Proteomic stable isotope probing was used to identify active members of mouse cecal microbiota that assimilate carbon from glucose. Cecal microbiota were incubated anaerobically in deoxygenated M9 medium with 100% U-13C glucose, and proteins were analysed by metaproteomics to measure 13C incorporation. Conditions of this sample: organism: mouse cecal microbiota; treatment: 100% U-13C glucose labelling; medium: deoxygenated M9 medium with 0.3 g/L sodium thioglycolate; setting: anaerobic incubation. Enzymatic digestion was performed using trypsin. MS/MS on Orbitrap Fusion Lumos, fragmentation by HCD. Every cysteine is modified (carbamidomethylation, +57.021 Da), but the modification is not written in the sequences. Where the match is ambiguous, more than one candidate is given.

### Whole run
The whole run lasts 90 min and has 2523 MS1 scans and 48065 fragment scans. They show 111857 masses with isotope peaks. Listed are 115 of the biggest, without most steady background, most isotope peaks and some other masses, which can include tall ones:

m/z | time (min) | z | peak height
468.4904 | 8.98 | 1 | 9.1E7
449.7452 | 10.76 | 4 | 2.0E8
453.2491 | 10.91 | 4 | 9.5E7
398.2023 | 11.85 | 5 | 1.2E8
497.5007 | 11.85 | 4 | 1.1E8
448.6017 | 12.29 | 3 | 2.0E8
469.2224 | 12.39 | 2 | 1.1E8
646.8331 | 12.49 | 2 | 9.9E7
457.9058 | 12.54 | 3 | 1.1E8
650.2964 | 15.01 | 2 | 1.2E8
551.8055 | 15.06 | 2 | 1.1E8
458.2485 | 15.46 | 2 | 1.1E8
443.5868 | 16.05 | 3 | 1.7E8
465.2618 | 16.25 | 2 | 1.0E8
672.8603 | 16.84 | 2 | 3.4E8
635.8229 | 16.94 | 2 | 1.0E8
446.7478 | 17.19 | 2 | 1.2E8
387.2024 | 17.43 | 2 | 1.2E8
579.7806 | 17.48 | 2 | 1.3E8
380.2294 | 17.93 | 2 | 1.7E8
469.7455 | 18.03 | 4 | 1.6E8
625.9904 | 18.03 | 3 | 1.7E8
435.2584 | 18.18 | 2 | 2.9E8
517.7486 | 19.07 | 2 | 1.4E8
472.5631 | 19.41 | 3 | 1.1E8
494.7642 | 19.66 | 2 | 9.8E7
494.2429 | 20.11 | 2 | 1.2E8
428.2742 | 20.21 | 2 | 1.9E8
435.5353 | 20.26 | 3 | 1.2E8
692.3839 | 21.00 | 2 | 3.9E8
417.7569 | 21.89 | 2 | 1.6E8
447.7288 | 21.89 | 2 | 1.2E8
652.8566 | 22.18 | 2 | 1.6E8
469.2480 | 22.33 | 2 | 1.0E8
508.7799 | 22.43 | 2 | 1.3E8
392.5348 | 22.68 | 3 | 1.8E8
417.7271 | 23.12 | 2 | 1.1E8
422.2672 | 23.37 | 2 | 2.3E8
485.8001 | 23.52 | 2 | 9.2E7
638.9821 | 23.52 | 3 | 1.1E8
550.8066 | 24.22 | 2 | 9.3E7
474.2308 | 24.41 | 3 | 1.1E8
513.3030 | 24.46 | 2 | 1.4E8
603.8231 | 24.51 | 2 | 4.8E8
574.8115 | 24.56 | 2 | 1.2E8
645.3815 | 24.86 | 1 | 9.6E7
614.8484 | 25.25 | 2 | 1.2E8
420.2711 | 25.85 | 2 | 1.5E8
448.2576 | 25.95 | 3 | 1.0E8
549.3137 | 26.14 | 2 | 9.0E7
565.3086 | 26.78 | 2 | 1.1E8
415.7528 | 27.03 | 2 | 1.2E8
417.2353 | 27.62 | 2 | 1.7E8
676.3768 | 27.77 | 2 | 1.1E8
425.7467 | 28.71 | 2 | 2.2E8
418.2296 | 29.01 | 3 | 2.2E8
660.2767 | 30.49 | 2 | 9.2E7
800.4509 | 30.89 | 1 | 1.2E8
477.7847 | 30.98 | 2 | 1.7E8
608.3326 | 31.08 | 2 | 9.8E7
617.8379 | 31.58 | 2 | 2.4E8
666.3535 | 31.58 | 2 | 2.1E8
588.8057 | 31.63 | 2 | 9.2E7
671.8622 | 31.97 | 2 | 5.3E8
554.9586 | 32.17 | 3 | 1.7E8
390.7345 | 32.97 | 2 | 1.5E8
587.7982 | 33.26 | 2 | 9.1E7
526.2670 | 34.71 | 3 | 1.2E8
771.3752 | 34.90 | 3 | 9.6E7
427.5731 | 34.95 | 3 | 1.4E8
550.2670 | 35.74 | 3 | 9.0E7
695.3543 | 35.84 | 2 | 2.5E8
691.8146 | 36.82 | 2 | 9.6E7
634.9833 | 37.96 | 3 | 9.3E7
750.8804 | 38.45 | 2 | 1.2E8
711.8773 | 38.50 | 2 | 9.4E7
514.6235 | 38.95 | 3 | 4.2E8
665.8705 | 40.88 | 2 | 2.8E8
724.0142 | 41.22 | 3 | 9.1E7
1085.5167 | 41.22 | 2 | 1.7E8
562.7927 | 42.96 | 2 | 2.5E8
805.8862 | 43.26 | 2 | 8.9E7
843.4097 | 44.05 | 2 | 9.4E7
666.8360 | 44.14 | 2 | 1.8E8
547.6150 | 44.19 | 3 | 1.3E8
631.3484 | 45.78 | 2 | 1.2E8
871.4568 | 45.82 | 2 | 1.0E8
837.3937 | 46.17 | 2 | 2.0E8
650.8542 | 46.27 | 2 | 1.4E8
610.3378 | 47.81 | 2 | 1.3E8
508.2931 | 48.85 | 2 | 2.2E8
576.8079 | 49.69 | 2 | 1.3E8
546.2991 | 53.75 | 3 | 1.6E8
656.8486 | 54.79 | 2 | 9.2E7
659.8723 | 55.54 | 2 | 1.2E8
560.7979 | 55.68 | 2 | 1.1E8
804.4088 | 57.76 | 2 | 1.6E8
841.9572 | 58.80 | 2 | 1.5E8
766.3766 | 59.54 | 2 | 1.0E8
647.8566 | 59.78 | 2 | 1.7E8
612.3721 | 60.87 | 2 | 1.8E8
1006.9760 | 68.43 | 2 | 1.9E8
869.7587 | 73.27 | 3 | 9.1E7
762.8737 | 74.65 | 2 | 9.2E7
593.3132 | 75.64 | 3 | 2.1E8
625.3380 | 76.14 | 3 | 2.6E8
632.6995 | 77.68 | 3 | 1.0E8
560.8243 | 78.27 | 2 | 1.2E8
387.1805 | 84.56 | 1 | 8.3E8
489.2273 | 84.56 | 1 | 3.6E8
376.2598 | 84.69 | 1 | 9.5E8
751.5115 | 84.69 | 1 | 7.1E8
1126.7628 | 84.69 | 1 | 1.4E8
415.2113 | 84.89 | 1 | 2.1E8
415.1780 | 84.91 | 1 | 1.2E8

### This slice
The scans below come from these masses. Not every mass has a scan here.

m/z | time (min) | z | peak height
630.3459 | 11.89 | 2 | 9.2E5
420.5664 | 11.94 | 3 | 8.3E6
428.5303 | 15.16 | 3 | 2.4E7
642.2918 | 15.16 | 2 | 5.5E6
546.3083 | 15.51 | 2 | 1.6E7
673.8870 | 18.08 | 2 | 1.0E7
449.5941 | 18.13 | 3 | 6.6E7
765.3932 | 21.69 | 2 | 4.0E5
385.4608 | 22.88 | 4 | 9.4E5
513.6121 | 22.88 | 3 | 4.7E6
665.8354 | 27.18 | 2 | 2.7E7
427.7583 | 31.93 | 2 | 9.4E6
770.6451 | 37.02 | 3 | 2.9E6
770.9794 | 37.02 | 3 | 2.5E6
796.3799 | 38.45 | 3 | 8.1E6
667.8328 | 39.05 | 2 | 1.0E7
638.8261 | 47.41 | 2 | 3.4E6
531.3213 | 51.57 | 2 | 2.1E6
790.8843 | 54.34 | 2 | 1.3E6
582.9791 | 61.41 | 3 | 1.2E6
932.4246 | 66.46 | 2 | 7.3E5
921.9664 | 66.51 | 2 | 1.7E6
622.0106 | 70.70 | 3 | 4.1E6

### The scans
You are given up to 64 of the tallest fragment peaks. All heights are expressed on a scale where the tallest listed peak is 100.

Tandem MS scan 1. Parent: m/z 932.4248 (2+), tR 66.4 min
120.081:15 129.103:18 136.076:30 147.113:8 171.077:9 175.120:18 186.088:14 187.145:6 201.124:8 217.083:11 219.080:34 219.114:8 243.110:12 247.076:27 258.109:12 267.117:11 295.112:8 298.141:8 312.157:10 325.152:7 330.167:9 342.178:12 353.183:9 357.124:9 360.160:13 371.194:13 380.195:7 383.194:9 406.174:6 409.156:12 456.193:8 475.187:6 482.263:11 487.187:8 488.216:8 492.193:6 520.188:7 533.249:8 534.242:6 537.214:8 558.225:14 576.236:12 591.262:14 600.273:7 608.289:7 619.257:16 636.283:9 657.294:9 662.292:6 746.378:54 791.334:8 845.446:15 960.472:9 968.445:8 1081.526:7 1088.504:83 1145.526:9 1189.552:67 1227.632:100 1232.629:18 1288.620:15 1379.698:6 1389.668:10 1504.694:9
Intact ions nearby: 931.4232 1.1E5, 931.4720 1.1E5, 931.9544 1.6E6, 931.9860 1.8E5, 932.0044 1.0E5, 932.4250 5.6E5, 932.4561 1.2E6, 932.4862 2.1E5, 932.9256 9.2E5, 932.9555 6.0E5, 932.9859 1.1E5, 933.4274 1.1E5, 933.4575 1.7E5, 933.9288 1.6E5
Peptide matches: {"DMIDTVTPTVEEWGDR": "99%"}
Fragment assignments:
175.120 y1
219.080 a2
247.076 b2
312.157 internal-IDT-H2O
330.167 internal-IDT
360.160 b3
475.187 b4
533.249 y4
558.225 b5-H2O
576.236 b5
657.294 b6-H2O
662.292 y5
791.334 y6
1088.504 y9
1189.552 y10
1288.620 y11
1389.668 y12
1504.694 y13

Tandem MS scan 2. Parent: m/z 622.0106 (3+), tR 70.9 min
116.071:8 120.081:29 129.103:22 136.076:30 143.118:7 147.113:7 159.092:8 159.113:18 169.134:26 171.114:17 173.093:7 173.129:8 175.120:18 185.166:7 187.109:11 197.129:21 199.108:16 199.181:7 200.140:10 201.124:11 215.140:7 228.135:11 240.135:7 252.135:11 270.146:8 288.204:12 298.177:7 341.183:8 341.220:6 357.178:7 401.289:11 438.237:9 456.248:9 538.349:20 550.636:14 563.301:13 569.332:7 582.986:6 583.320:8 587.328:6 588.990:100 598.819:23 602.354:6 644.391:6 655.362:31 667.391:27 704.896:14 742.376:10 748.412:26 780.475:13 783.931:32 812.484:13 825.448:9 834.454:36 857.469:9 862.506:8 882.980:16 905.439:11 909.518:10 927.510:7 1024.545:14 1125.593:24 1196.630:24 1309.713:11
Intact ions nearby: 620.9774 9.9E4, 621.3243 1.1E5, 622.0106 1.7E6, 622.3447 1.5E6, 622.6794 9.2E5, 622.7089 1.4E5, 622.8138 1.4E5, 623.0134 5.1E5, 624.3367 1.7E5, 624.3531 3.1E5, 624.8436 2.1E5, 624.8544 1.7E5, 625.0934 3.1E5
Peptide matches: {"VPTASVLATDEIEHIIR": "99%"}
Fragment assignments:
159.113 internal-SV-CO
169.134 a2
171.114 internal-PT-CO
173.093 internal-TA
175.120 y1
187.109 internal-SV
197.129 b2
199.108 internal-PT
252.135 internal-PTA-H2O
270.146 internal-PTA
288.204 y2
298.177 b3
357.178 internal-PTAS
401.289 y3
438.237 b5-H2O
456.248 b5
538.349 y4
563.301 y9++
569.332 internal-PTASVL
588.990 y16+++
598.819 y10++
655.362 y11++
667.391 y5
704.896 y12++
748.412 y13++
780.475 y6
783.931 y14++
825.448 y15-H2O++
834.454 y15++
882.980 y16++
909.518 y7
1024.545 y8
1125.593 y9
1196.630 y10
1309.713 y11

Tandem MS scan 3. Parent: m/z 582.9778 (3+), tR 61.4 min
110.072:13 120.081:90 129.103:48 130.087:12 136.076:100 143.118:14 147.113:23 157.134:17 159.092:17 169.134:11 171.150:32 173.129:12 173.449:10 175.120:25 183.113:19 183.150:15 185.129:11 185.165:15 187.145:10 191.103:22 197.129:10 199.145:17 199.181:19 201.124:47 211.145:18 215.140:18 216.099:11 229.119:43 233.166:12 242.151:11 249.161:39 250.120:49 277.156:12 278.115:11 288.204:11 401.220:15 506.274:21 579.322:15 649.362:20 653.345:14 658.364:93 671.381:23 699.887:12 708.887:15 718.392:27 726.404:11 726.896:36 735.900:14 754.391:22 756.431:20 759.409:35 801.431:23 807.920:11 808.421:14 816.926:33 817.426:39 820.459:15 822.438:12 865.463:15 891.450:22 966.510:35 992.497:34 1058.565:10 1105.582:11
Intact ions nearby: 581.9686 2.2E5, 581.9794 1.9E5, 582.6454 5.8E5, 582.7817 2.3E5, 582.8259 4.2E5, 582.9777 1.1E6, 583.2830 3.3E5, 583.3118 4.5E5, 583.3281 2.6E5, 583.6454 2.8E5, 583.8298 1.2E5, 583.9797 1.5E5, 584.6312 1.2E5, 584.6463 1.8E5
Peptide matches: {"NYQAIVTHFGDLGALK": "90%"}
Fragment assignments:
110.072 H immonium
120.081 F immonium
129.103 y1-H2O
130.087 y1-NH3
136.076 Y immonium
147.113 y1
242.151 internal-LGA
250.120 a2
278.115 b2
579.322 y11++
671.381 y13++
726.404 y14-H2O++
726.896 y14-NH3++
820.459 y8
1058.565 y10
Probably co-isolated: IDTTPLITHTFPFSR, charge 3, m/z 582.64; its peaks: y1 175.120, b2 229.119, y4 506.274, y5 653.345, y6 754.391, y7 891.450, y8 992.497, y9 1105.582

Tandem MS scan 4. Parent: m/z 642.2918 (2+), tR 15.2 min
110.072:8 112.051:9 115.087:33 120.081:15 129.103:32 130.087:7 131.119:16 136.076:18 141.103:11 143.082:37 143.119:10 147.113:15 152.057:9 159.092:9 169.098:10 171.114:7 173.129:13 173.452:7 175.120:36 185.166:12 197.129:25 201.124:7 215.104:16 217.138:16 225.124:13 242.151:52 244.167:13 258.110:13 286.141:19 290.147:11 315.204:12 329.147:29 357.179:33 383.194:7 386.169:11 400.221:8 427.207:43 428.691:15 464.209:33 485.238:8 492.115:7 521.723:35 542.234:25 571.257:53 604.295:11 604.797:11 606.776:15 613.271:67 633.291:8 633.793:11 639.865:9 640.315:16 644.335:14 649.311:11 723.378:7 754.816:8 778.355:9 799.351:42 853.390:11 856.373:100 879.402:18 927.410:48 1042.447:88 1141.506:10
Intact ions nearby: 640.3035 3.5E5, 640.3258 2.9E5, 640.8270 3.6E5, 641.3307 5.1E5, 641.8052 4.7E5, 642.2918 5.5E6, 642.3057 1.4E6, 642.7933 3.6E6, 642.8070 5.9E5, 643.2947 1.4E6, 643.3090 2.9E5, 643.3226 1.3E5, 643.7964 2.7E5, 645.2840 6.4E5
Peptide matches: {"AAVDAGWADHDR": "99%"}
Fragment assignments:
110.072 H immonium
115.087 a2
143.082 b2
143.119 internal-AV-CO
159.092 W immonium
171.114 internal-AV
175.120 y1
215.104 internal-VD
242.151 b3
286.141 internal-AVD
290.147 y2
357.179 b4
427.207 y3
428.691 y7++
464.209 y8++
485.238 b6
521.723 y9++
542.234 y4
571.257 y10++
606.776 y11++
613.271 y5
633.291 precursor-H2O++
633.793 precursor-H2O++ isotope
799.351 y6
856.373 y7
927.410 y8
1042.447 y9
1141.506 y10

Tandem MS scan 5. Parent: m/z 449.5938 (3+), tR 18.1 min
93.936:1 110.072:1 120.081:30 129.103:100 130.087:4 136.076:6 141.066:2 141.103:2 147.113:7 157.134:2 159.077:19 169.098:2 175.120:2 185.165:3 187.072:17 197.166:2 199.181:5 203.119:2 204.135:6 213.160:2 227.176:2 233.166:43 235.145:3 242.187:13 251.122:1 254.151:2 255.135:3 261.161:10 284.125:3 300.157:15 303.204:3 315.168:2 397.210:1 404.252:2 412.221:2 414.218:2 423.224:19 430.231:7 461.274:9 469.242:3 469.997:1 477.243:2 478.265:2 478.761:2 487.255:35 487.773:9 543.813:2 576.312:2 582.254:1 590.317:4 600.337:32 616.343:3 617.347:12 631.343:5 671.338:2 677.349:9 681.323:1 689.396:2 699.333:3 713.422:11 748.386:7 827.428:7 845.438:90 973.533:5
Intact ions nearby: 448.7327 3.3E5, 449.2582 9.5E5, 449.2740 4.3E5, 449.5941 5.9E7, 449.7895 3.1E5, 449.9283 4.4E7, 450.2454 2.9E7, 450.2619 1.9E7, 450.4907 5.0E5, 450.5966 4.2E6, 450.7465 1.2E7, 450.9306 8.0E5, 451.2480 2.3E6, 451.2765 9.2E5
Peptide matches: {"IFLKPASEGTGVK": "99%"}
Fragment assignments:
120.081 F immonium
129.103 y1-H2O
130.087 y1-NH3
141.066 internal-AS-H2O
141.103 internal-PA-CO
147.113 y1
159.077 internal-AS
169.098 internal-PA
187.072 internal-EG
233.166 a2
242.187 internal-LK
261.161 b2
303.204 y3
315.168 internal-GTGV
404.252 y4
414.218 y9-H2O++
423.224 y9++
461.274 y5
478.265 y10-H2O++
478.761 y10-NH3++
543.813 y11++
590.317 y6
617.347 y12++
677.349 y7
748.386 y8
827.428 y9-H2O
845.438 y9
973.533 y10

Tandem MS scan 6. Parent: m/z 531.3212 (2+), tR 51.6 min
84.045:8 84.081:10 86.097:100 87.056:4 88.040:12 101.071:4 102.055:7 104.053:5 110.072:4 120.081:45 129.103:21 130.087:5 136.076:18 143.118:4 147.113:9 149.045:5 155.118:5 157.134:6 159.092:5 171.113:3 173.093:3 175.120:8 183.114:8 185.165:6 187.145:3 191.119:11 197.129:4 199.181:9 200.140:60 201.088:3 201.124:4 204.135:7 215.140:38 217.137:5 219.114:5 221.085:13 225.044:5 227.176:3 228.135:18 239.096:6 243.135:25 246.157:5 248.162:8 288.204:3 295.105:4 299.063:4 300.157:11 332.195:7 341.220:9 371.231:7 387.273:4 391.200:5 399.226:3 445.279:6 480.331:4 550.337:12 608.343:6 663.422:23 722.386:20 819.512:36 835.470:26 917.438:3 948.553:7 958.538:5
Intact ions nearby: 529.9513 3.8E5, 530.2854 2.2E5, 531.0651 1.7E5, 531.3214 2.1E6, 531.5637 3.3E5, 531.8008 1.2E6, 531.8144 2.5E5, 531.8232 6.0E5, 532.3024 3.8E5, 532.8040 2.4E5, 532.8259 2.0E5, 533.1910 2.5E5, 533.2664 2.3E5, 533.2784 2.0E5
Peptide matches: {"LEGVLYVIR": "99%"}
Fragment assignments:
84.045 E-H2O immonium
86.097 L/I immonium
102.055 E immonium
136.076 Y immonium
175.120 y1
215.140 a2
243.135 b2
288.204 y2
300.157 b3
371.231 a4
387.273 y3
399.226 b4
550.337 y4
663.422 y5
819.512 y7
948.553 y8
Probably co-isolated: NLLNYLQGK, charge 2, m/z 531.80; its peaks: y1 147.113, y2 204.135, b2 228.135, y3 332.195, b3 341.220, y4 445.279, y5 608.343, y6 722.386, y7 835.470

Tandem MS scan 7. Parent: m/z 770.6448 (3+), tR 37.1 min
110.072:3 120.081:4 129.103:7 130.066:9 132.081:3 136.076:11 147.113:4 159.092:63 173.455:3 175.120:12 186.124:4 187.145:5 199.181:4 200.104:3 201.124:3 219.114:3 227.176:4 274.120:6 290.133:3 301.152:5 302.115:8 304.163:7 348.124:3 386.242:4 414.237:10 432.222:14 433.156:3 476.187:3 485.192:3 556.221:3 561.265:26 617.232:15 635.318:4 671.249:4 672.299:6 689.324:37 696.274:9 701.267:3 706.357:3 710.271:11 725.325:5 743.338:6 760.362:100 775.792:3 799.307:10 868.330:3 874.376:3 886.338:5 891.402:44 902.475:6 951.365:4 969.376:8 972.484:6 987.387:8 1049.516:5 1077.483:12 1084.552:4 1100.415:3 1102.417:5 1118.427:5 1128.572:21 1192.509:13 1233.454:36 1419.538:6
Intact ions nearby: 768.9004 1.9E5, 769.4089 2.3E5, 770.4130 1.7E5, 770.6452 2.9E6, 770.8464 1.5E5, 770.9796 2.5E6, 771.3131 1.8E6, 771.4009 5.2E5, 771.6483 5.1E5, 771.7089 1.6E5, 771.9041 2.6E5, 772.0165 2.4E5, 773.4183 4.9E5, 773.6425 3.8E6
Peptide matches: {"MGETHDGASTMDWMAQEQER": "99%"}
Fragment assignments:
110.072 H immonium
159.092 W immonium
175.120 y1
200.104 internal-AQ
274.120 internal-DW-CO
302.115 internal-DW
304.163 y2
348.124 internal-TMD
432.222 y3
433.156 internal-MDW
485.192 b10-H2O++
556.221 b5
561.265 y4
617.232 b12++
671.249 b6
672.299 y5-NH3
689.324 y5
701.267 b13-H2O++
710.271 b13++
743.338 y6-NH3
760.362 y6
775.792 b14++
799.307 b8
868.330 b9-H2O
874.376 y7-NH3
886.338 b9
891.402 y7
969.376 b10-H2O
987.387 b10
1077.483 y8
1100.415 b11-H2O
1118.427 b11
1192.509 y9
1233.454 b12
1419.538 b13

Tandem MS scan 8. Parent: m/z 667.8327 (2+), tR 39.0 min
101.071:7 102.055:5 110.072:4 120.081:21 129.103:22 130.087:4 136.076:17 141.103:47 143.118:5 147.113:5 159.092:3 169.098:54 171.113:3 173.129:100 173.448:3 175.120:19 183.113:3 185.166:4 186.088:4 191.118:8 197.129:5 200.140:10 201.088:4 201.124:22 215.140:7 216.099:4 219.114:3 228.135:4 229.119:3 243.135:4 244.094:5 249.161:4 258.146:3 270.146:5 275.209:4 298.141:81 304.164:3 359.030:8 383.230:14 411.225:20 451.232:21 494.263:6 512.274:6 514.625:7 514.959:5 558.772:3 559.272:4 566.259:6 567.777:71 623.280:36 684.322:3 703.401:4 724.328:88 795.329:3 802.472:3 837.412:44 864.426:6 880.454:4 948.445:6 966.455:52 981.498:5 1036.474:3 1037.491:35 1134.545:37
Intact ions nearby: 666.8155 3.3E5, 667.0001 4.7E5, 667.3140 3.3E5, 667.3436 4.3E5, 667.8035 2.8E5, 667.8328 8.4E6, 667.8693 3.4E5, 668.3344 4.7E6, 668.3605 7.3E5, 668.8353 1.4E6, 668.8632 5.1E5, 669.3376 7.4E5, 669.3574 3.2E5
Peptide matches: {"TVPAEITGDFER": "99%"}
Fragment assignments:
102.055 E immonium
120.081 F immonium
141.103 internal-PA-CO
169.098 internal-PA
173.129 a2
175.120 y1
183.113 b2-H2O
197.129 internal-VP
201.088 internal-AE
201.124 b2
215.140 internal-IT
243.135 internal-EI
298.141 internal-PAE
304.164 y2
411.225 internal-PAEI
451.232 y3
512.274 internal-PAEIT
558.772 y10-H2O++
559.272 y10-H2O++ isotope
566.259 y4
567.777 y10++
623.280 y5
724.328 y6
837.412 y7
948.445 y8-H2O
966.455 y8
1037.491 y9
1134.545 y10

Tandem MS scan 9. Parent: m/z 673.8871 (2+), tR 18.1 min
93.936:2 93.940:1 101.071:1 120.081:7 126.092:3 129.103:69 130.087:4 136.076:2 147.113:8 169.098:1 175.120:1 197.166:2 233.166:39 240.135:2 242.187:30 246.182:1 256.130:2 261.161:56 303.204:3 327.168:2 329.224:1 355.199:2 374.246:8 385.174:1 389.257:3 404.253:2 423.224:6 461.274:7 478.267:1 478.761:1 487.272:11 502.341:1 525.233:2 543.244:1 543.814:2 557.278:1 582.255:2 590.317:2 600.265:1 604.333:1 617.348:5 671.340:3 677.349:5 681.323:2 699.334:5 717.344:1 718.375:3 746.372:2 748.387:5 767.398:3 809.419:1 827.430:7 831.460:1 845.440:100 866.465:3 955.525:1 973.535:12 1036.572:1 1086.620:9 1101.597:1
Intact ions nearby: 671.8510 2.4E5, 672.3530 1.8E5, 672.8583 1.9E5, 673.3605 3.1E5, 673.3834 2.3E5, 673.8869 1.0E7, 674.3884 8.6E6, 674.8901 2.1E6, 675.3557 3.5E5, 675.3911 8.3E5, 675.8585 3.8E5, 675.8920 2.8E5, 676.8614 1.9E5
The same neutral mass as scan 5, at another charge and at about the same time. Recurring here: that scan's y6, y7, y8, y9, y9++, y10, y11++ and y12++.
Peptide matches: {"IFLKPASEGTGVK": "99%"}
Fragment assignments:
120.081 F immonium
129.103 y1-H2O
130.087 y1-NH3
147.113 y1
169.098 internal-PA
233.166 a2
242.187 internal-LK
246.182 y2
256.130 internal-PAS
261.161 b2
303.204 y3
374.246 b3
385.174 internal-PASE
389.257 internal-FLK
404.253 y4
423.224 y9++
461.274 y5
478.267 y10-H2O++
478.761 y10-NH3++
487.272 y10++
502.341 b4
543.244 internal-PASEGT
543.814 y11++
590.317 y6
617.348 y12++
677.349 y7
748.387 y8
827.430 y9-H2O
845.440 y9
955.525 y10-H2O
973.535 y10
1086.620 y11
1101.597 b11

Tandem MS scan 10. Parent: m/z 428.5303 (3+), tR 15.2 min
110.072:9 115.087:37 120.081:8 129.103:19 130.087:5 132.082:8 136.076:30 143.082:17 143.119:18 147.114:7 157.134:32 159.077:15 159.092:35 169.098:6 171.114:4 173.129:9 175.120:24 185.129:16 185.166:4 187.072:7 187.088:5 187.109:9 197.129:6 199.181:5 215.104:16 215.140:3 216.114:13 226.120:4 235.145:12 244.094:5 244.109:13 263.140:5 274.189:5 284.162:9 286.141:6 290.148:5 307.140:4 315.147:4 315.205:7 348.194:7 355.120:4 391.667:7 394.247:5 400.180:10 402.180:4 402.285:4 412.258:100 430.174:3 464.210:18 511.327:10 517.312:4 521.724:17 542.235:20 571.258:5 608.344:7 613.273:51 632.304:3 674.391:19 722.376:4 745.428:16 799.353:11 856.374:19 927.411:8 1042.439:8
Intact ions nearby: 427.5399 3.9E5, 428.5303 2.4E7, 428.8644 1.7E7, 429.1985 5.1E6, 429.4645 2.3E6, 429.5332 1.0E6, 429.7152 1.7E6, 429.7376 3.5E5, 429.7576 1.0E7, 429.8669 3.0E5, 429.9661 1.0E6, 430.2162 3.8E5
The same neutral mass as scan 4, at another charge and at about the same time. Recurring here: scan 4's y5, y6, y7, y8, y8++, y9, y9++ and y10++.
Peptide matches: {"AAVDAGWADHDR": "99%"}
Fragment assignments:
110.072 H immonium
115.087 a2
143.082 b2
159.092 W immonium
175.120 y1
244.094 internal-DAG
286.141 internal-AVD
290.148 y2
307.140 y5++
315.147 internal-AGW
391.667 y6-NH3++
400.180 y6++
430.174 internal-DAGW
464.210 y8++
521.724 y9++
542.235 y4
571.258 y10++
613.273 y5
799.353 y6
856.374 y7
927.411 y8
1042.439 y9

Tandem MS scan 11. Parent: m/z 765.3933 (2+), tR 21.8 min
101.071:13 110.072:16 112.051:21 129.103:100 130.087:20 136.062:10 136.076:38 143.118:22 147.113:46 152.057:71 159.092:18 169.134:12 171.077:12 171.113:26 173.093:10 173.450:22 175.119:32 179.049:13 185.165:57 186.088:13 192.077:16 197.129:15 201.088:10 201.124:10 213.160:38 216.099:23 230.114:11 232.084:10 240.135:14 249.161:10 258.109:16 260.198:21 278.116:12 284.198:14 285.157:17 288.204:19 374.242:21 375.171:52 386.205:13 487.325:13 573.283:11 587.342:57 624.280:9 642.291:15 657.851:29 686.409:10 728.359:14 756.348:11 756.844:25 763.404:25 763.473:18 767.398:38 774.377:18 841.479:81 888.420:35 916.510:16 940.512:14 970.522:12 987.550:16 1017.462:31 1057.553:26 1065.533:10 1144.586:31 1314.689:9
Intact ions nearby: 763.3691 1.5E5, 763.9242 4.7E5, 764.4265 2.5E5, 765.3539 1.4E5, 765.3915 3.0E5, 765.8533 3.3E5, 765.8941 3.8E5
Peptide matches: {"VANTSSEPQELNIK": "99%"}
Fragment assignments:
101.071 Q immonium
129.103 y1-H2O
130.087 y1-NH3
143.118 a2
147.113 y1
171.113 b2
260.198 y2
285.157 b3
374.242 y3
386.205 b4
487.325 y4
841.479 y7
970.522 y8
1057.553 y9
1144.586 y10

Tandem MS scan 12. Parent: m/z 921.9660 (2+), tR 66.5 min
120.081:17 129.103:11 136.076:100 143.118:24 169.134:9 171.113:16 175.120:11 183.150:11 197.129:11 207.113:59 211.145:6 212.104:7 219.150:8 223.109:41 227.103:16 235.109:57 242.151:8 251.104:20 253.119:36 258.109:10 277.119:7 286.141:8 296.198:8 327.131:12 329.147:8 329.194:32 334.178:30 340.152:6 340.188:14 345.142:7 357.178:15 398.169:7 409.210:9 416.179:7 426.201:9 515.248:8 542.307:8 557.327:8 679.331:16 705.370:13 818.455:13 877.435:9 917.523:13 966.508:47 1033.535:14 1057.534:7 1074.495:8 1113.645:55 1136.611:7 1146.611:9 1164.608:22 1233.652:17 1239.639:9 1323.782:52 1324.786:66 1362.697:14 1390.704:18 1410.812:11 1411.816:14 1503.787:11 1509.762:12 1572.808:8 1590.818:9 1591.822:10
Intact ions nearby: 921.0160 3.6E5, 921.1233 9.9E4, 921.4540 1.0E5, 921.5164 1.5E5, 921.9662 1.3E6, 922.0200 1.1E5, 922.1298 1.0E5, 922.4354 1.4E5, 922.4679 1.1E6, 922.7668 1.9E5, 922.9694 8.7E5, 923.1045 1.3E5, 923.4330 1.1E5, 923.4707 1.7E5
Peptide matches: {"AYVFESLRPTPELSYA": "99%"}
Fragment assignments:
120.081 F immonium
136.076 Y immonium
207.113 a2
223.109 internal-SY-CO
227.103 internal-PE
235.109 b2
251.104 internal-SY
253.119 y2
277.119 internal-FE
334.178 b3
340.152 y3
340.188 internal-PEL
679.331 y6
877.435 y8
966.508 b8
1033.535 y9
1136.611 a10
1146.611 y10
1164.608 b10
1233.652 y11
1362.697 y12
1390.704 b12
1503.787 b13
1509.762 y13
1572.808 b14-H2O
1590.818 b14
1591.822 b14 isotope

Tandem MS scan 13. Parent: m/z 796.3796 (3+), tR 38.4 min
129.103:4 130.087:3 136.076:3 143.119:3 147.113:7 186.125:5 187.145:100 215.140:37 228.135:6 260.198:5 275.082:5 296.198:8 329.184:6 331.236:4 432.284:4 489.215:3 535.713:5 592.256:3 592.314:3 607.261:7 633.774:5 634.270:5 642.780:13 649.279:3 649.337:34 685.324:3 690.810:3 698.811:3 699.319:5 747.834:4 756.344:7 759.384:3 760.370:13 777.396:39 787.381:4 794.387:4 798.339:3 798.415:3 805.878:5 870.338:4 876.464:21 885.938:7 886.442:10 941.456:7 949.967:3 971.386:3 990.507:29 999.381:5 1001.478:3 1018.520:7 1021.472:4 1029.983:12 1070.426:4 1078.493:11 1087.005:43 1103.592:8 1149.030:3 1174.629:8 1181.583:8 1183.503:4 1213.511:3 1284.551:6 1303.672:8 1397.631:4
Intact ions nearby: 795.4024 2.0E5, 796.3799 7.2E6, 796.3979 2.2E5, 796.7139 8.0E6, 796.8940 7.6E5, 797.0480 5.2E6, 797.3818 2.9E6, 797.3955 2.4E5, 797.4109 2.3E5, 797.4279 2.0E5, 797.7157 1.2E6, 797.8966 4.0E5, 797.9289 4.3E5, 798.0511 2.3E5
Peptide matches: {"TLNCQGCHIEALNVQGCTALK": "99%"}
Fragment assignments:
129.103 y1-H2O
130.087 y1-NH3
147.113 y1
187.145 a2
215.140 b2
228.135 internal-LN
260.198 y2
275.082 internal-NC
329.184 b3
331.236 y3
432.284 y4
489.215 b4
592.314 y5
607.261 b10++
633.774 b11-H2O++
634.270 b11-NH3++
642.780 b11++
649.337 y6
690.810 b12-NH3++
699.319 b12++
747.834 b13-NH3++
756.344 b13++
759.384 y7-H2O
760.370 y7-NH3
777.396 y7
805.878 b14++
876.464 y8
885.938 y16++
886.442 y16++ isotope
941.456 y17-NH3++
949.967 y17++
971.386 b8
990.507 y9
1021.472 y18-NH3++
1029.983 y18++
1078.493 y19-NH3++
1087.005 y19++
1103.592 y10
1174.629 y11
1213.511 b10
1284.551 b11
1303.672 y12
1397.631 b12

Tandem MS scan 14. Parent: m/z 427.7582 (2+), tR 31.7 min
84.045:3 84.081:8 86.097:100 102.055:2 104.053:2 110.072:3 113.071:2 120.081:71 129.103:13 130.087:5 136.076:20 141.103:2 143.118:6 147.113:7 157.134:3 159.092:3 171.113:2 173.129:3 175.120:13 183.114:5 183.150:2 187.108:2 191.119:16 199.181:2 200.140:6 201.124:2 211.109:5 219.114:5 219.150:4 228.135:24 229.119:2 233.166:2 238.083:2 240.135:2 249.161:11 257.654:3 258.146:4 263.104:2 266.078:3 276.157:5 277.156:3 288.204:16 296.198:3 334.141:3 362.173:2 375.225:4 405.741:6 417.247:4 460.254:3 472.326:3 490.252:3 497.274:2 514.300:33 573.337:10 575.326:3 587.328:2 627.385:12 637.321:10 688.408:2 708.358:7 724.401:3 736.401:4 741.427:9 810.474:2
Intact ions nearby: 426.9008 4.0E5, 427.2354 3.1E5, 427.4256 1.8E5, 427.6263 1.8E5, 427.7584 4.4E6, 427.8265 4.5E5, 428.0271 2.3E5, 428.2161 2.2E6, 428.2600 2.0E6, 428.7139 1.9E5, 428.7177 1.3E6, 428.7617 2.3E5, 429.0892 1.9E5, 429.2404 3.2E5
Peptide matches: {"INLPLER": "95%"}
Fragment assignments:
84.045 E-H2O immonium
86.097 L/I immonium
102.055 E immonium
175.120 y1
200.140 a2
211.109 b2-NH3
228.135 b2
257.654 y4++
417.247 y3
497.274 y4-NH3
514.300 y4
627.385 y5
724.401 y6-NH3
741.427 y6

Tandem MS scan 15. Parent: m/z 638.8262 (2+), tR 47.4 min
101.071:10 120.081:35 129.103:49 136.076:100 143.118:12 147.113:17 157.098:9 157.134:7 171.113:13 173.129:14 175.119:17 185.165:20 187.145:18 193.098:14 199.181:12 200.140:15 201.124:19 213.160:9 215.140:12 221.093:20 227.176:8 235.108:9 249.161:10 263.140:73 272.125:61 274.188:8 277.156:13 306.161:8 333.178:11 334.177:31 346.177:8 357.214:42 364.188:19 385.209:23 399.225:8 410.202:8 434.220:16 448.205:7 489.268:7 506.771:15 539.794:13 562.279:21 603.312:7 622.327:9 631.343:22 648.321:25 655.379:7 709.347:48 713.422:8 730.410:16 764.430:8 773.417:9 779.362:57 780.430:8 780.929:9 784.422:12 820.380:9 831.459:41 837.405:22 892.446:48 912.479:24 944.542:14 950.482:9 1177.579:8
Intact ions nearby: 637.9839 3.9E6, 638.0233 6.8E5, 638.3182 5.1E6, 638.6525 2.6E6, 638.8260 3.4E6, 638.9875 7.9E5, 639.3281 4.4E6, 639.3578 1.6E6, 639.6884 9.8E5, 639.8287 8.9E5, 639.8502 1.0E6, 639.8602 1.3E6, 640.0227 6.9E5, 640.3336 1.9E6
Peptide matches: {"VGDIIMSIDGEK": "99%"}
Fragment assignments:
129.103 a2
147.113 y1
157.098 b2
272.125 b3
333.178 y3
357.214 a4
385.209 b4
399.225 internal-GDII
448.205 y4
648.321 y6
779.362 y7
892.446 y8
1177.579 y11
Probably co-isolated: KLNALDEAGYQFQQMR, charge 3, m/z 637.98; its peaks: y1 175.119, y2 306.161, y3 434.220, y4 562.279, b6 655.379, y5 709.347, b7 784.422, y6 837.405, b9 912.479

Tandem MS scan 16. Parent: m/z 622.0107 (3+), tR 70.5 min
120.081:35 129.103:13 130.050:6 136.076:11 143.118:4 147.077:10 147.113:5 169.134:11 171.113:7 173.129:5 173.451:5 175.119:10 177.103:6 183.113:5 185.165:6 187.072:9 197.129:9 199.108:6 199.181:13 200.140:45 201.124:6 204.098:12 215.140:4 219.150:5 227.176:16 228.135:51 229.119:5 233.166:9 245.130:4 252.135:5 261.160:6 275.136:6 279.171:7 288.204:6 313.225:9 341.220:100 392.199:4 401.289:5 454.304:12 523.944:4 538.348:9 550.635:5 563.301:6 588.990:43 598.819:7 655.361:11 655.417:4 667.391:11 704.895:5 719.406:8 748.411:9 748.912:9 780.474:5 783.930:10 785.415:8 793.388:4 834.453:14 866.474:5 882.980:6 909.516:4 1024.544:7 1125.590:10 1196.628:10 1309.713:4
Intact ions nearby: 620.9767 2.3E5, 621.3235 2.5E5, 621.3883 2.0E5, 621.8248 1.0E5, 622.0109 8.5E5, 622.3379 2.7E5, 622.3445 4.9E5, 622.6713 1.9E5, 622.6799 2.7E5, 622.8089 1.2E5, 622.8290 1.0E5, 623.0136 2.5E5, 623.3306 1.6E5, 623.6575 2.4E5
The same precursor as scan 2 and at about the same time. The peaks in common include scan 2's y11, y11++, y12++, y13++, y14++, y15++, y16++ and y16+++.
Peptide matches: {"VPTASVLATDEIEHIIR": "99%"}
Fragment assignments:
169.134 a2
175.119 y1
197.129 b2
288.204 y2
401.289 y3
538.348 y4
563.301 y9++
588.990 y16+++
598.819 y10++
655.361 y11++
667.391 y5
704.895 y12++
748.411 y13++
748.912 y13++ isotope
780.474 y6
783.930 y14++
834.453 y15++
882.980 y16++
909.516 y7
1024.544 y8
1125.590 y9
1196.628 y10
1309.713 y11

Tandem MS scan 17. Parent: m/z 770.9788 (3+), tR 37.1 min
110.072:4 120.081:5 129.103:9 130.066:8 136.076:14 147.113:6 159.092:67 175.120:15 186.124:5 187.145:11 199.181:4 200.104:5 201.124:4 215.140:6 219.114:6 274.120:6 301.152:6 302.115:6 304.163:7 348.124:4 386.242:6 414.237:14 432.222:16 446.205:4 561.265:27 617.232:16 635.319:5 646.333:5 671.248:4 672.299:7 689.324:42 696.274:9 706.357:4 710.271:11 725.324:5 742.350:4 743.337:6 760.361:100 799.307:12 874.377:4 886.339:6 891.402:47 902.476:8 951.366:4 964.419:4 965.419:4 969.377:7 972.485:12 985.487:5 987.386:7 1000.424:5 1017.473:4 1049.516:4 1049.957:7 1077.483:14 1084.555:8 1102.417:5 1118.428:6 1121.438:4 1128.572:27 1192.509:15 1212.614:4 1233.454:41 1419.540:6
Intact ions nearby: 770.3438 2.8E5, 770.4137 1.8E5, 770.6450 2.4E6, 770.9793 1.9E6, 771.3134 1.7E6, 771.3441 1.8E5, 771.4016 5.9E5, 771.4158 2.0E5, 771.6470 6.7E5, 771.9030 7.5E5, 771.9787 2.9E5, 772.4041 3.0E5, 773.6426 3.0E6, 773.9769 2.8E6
Peptide matches: {"MGETHDGASTMDWMAQEQER at M+1": "99%"}
Fragment assignments:
110.072 H immonium
159.092 W immonium
175.120 y1
200.104 internal-AQ
274.120 internal-DW-CO
302.115 internal-DW
304.163 y2
348.124 internal-TMD
432.222 y3
446.205 y7++
561.265 y4
617.232 b12++
671.248 b6
672.299 y5-NH3
689.324 y5
710.271 b13++
742.350 y6-H2O
743.337 y6-NH3
760.361 y6
799.307 b8
874.377 y7-NH3
886.339 b9
891.402 y7
969.377 b10-H2O
987.386 b10
1077.483 y8
1118.428 b11
1192.509 y9
1233.454 b12
1419.540 b13

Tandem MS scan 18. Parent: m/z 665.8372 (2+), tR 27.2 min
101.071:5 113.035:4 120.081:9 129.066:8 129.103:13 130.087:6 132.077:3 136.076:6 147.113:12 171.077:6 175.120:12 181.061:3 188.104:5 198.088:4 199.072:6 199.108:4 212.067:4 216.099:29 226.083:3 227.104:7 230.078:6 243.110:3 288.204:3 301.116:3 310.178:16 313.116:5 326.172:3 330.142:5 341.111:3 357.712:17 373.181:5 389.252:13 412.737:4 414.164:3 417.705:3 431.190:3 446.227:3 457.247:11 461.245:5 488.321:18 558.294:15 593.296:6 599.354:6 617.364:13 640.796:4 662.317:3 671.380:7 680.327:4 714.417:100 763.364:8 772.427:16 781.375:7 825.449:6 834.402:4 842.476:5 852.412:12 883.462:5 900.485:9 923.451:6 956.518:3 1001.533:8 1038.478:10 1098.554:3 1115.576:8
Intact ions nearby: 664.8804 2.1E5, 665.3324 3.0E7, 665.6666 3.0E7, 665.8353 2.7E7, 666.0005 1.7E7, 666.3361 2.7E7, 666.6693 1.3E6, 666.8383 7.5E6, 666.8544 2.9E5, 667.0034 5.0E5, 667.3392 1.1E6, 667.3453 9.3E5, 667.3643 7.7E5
Peptide matches: {"TNNTQTLTFYK": "99%"}
Fragment assignments:
101.071 Q immonium
120.081 F immonium
129.103 y1-H2O
130.087 y1-NH3
136.076 Y immonium
147.113 y1
188.104 a2
198.088 b2-H2O
199.072 b2-NH3
216.099 b2
310.178 y2
313.116 b3-NH3
330.142 b3
414.164 b4-NH3
431.190 b4
457.247 y3
558.294 y4
671.380 y5
772.427 y6
883.462 y7-NH3
900.485 y7
1001.533 y8
1098.554 y9-NH3
1115.576 y9
Probably co-isolated: KSETFSTAADNQPEVTIR, charge 3, m/z 665.33; its peaks: y1 175.120, y2 288.204, y3 389.252, b4 446.227, y4 488.321, b5 593.296, y5 617.364, b6 680.327, y6 714.417, b7 781.375, y7 842.476, b8 852.412, b9 923.451, y8 956.518, b10 1038.478

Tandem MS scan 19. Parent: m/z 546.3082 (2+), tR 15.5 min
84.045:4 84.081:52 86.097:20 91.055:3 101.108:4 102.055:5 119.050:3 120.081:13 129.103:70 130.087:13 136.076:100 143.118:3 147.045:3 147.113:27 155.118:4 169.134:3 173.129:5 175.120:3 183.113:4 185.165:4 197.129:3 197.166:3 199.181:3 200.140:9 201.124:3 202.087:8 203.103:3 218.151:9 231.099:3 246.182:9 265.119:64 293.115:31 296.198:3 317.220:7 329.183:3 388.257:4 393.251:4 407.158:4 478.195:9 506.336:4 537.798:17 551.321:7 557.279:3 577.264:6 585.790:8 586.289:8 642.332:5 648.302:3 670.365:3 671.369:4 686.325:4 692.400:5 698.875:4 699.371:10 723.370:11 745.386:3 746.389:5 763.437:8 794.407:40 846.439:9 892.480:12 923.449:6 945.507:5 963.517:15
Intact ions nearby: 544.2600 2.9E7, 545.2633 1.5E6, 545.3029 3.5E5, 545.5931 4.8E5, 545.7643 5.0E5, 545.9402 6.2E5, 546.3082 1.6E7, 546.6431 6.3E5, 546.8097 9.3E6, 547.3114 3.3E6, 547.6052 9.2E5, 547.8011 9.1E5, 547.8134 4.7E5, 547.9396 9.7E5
Peptide matches: {"KAEAGELFVK": "99%"}
Fragment assignments:
84.045 E-H2O immonium
84.081 K-NH3 immonium
86.097 L/I immonium
101.108 a1
102.055 E immonium
120.081 F immonium
129.103 y1-H2O
130.087 y1-NH3
147.113 y1
183.113 b2-NH3
200.140 b2
246.182 y2
329.183 b3
393.251 y3
506.336 y4
537.798 precursor-NH3++
586.289 b6
692.400 y6
699.371 b7
763.437 y7
846.439 b8
892.480 y8
945.507 b9
963.517 y9

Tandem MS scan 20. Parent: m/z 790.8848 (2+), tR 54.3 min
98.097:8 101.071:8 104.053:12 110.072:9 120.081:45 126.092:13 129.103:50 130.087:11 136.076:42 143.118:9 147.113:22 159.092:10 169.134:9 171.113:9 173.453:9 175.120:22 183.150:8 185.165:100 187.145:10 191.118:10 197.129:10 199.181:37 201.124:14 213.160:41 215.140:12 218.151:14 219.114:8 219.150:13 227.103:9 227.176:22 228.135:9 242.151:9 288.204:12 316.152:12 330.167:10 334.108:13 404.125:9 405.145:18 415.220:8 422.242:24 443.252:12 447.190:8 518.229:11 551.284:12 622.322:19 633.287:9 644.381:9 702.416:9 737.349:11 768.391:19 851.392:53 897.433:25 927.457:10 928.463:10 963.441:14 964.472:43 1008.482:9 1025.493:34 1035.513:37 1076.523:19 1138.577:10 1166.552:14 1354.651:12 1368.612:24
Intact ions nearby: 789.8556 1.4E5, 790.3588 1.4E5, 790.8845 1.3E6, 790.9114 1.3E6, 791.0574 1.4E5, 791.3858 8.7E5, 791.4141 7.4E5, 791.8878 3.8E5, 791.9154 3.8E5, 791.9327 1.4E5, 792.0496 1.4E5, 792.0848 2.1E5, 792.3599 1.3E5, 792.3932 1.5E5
Peptide matches: {"VLSDMAINDAEGFAK": "99%"}
Fragment assignments:
104.053 M immonium
120.081 F immonium
129.103 y1-H2O
130.087 y1-NH3
147.113 y1
185.165 a2
191.118 internal-FA-CO
201.124 y2-NH3
213.160 b2
218.151 y2
219.114 internal-FA
228.135 internal-IN
316.152 internal-LSD
334.108 internal-SDM
405.145 internal-SDMA
415.220 b4
422.242 y4
447.190 internal-LSDM
551.284 y5
622.322 y6
737.349 y7
851.392 y8
964.472 y9
1035.513 y10
1166.552 y11
1368.612 y13
Probably co-isolated: LLTDIQESYTELR, charge 2, m/z 790.91; its peaks: y1 175.120, b2 227.176, y2 288.204, b4 443.252, y6 768.391, y7 897.433, y8 1025.493, y9 1138.577, y11 1354.651

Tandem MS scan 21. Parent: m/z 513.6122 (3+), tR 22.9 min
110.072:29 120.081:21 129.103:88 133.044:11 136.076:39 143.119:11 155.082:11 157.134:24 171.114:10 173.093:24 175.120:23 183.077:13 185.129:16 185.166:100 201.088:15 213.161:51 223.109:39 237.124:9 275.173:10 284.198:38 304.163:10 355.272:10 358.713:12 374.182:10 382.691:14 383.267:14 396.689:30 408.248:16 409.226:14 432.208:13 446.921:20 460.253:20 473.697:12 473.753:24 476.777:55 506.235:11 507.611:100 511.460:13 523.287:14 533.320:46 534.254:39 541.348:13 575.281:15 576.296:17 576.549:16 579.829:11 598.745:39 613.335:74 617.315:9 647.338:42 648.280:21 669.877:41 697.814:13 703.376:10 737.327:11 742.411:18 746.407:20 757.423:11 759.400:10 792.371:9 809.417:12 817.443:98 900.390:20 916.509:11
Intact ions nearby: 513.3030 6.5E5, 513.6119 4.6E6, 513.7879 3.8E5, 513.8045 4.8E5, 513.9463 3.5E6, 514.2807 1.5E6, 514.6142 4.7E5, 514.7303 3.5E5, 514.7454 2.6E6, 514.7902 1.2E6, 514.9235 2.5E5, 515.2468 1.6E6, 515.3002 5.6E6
Peptide matches: {"EALCIHVLGGTGRR": "99%"}
Fragment assignments:
110.072 H immonium
133.044 C(cam) immonium
173.093 a2
175.120 y1
183.077 b2-H2O
201.088 b2
358.713 y7++
408.248 y8++
409.226 y11+++
446.921 y12+++
476.777 y9++
507.611 precursor-H2O+++
533.320 y10++
576.296 b11++
613.335 y11++
669.877 y12++

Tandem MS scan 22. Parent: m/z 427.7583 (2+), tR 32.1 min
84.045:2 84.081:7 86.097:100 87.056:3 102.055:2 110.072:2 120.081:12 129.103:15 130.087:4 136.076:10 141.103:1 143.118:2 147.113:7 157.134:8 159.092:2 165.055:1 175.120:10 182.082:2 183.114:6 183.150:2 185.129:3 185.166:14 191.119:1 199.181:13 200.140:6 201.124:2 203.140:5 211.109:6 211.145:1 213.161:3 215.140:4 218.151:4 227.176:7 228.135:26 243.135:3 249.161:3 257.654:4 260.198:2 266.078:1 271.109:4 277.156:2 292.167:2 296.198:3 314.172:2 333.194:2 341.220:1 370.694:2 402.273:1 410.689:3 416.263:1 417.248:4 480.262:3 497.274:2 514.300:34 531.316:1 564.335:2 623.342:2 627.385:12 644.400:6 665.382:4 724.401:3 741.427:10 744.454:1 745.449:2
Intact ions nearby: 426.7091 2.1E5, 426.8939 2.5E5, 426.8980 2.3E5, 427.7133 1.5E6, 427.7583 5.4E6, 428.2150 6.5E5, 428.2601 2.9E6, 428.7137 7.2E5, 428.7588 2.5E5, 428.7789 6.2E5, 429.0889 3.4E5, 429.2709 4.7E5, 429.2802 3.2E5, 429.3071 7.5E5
The same precursor as scan 14 and at about the same time. Recurring here: scan 14's b2, y1, y3, y4, y4++, y5 and y6.
Peptide matches: {"INLPLER": "95%"}
Fragment assignments:
84.045 E-H2O immonium
86.097 L/I immonium
87.056 N immonium
102.055 E immonium
175.120 y1
183.150 internal-LP-CO
200.140 a2
211.109 b2-NH3
211.145 internal-LP
215.140 internal-LE-CO
228.135 b2
243.135 internal-LE
257.654 y4++
341.220 b3
417.248 y3
497.274 y4-NH3
514.300 y4
627.385 y5
724.401 y6-NH3
741.427 y6

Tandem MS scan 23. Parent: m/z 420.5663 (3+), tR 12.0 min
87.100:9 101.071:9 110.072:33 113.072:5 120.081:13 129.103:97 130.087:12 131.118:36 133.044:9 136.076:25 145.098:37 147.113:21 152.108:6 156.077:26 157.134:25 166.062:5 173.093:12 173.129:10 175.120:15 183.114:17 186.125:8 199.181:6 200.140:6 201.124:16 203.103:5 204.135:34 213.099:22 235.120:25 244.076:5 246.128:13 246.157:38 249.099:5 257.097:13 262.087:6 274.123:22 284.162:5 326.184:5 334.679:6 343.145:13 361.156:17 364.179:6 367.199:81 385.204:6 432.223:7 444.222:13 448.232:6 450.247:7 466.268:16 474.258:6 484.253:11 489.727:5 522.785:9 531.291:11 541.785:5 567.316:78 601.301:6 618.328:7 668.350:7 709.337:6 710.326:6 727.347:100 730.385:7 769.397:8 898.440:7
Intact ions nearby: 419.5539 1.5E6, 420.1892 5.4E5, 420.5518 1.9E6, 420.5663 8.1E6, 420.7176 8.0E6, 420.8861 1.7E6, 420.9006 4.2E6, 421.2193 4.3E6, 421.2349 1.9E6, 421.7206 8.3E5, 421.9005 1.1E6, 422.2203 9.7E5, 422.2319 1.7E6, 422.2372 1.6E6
Peptide matches: {"SKPHVNIGTIGH": "90%"}
Fragment assignments:
110.072 H immonium
156.077 y1
213.099 y2
326.184 y3
450.247 b4
474.258 y9++
484.253 y5
522.785 y10++

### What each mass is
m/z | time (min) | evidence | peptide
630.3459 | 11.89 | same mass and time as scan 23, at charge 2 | SKPHVNIGTIGH
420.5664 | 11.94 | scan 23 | SKPHVNIGTIGH
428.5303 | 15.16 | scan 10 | AAVDAGWADHDR
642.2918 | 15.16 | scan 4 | AAVDAGWADHDR
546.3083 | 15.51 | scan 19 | KAEAGELFVK
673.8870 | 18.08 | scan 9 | IFLKPASEGTGVK
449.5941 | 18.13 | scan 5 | IFLKPASEGTGVK
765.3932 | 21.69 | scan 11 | VANTSSEPQELNIK
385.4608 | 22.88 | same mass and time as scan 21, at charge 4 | EALCIHVLGGTGRR
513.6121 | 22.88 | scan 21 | EALCIHVLGGTGRR
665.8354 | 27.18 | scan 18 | TNNTQTLTFYK
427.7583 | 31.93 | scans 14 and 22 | INLPLER
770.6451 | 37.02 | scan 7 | MGETHDGASTMDWMAQEQER
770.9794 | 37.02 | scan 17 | MGETHDGASTMDWMAQEQER at M+1
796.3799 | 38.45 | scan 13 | TLNCQGCHIEALNVQGCTALK
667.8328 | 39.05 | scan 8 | TVPAEITGDFER
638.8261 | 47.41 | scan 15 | VGDIIMSIDGEK
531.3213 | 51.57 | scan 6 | LEGVLYVIR
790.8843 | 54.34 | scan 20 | VLSDMAINDAEGFAK
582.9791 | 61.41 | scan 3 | NYQAIVTHFGDLGALK
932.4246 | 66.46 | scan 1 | DMIDTVTPTVEEWGDR
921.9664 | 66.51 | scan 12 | AYVFESLRPTPELSYA
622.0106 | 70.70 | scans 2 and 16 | VPTASVLATDEIEHIIR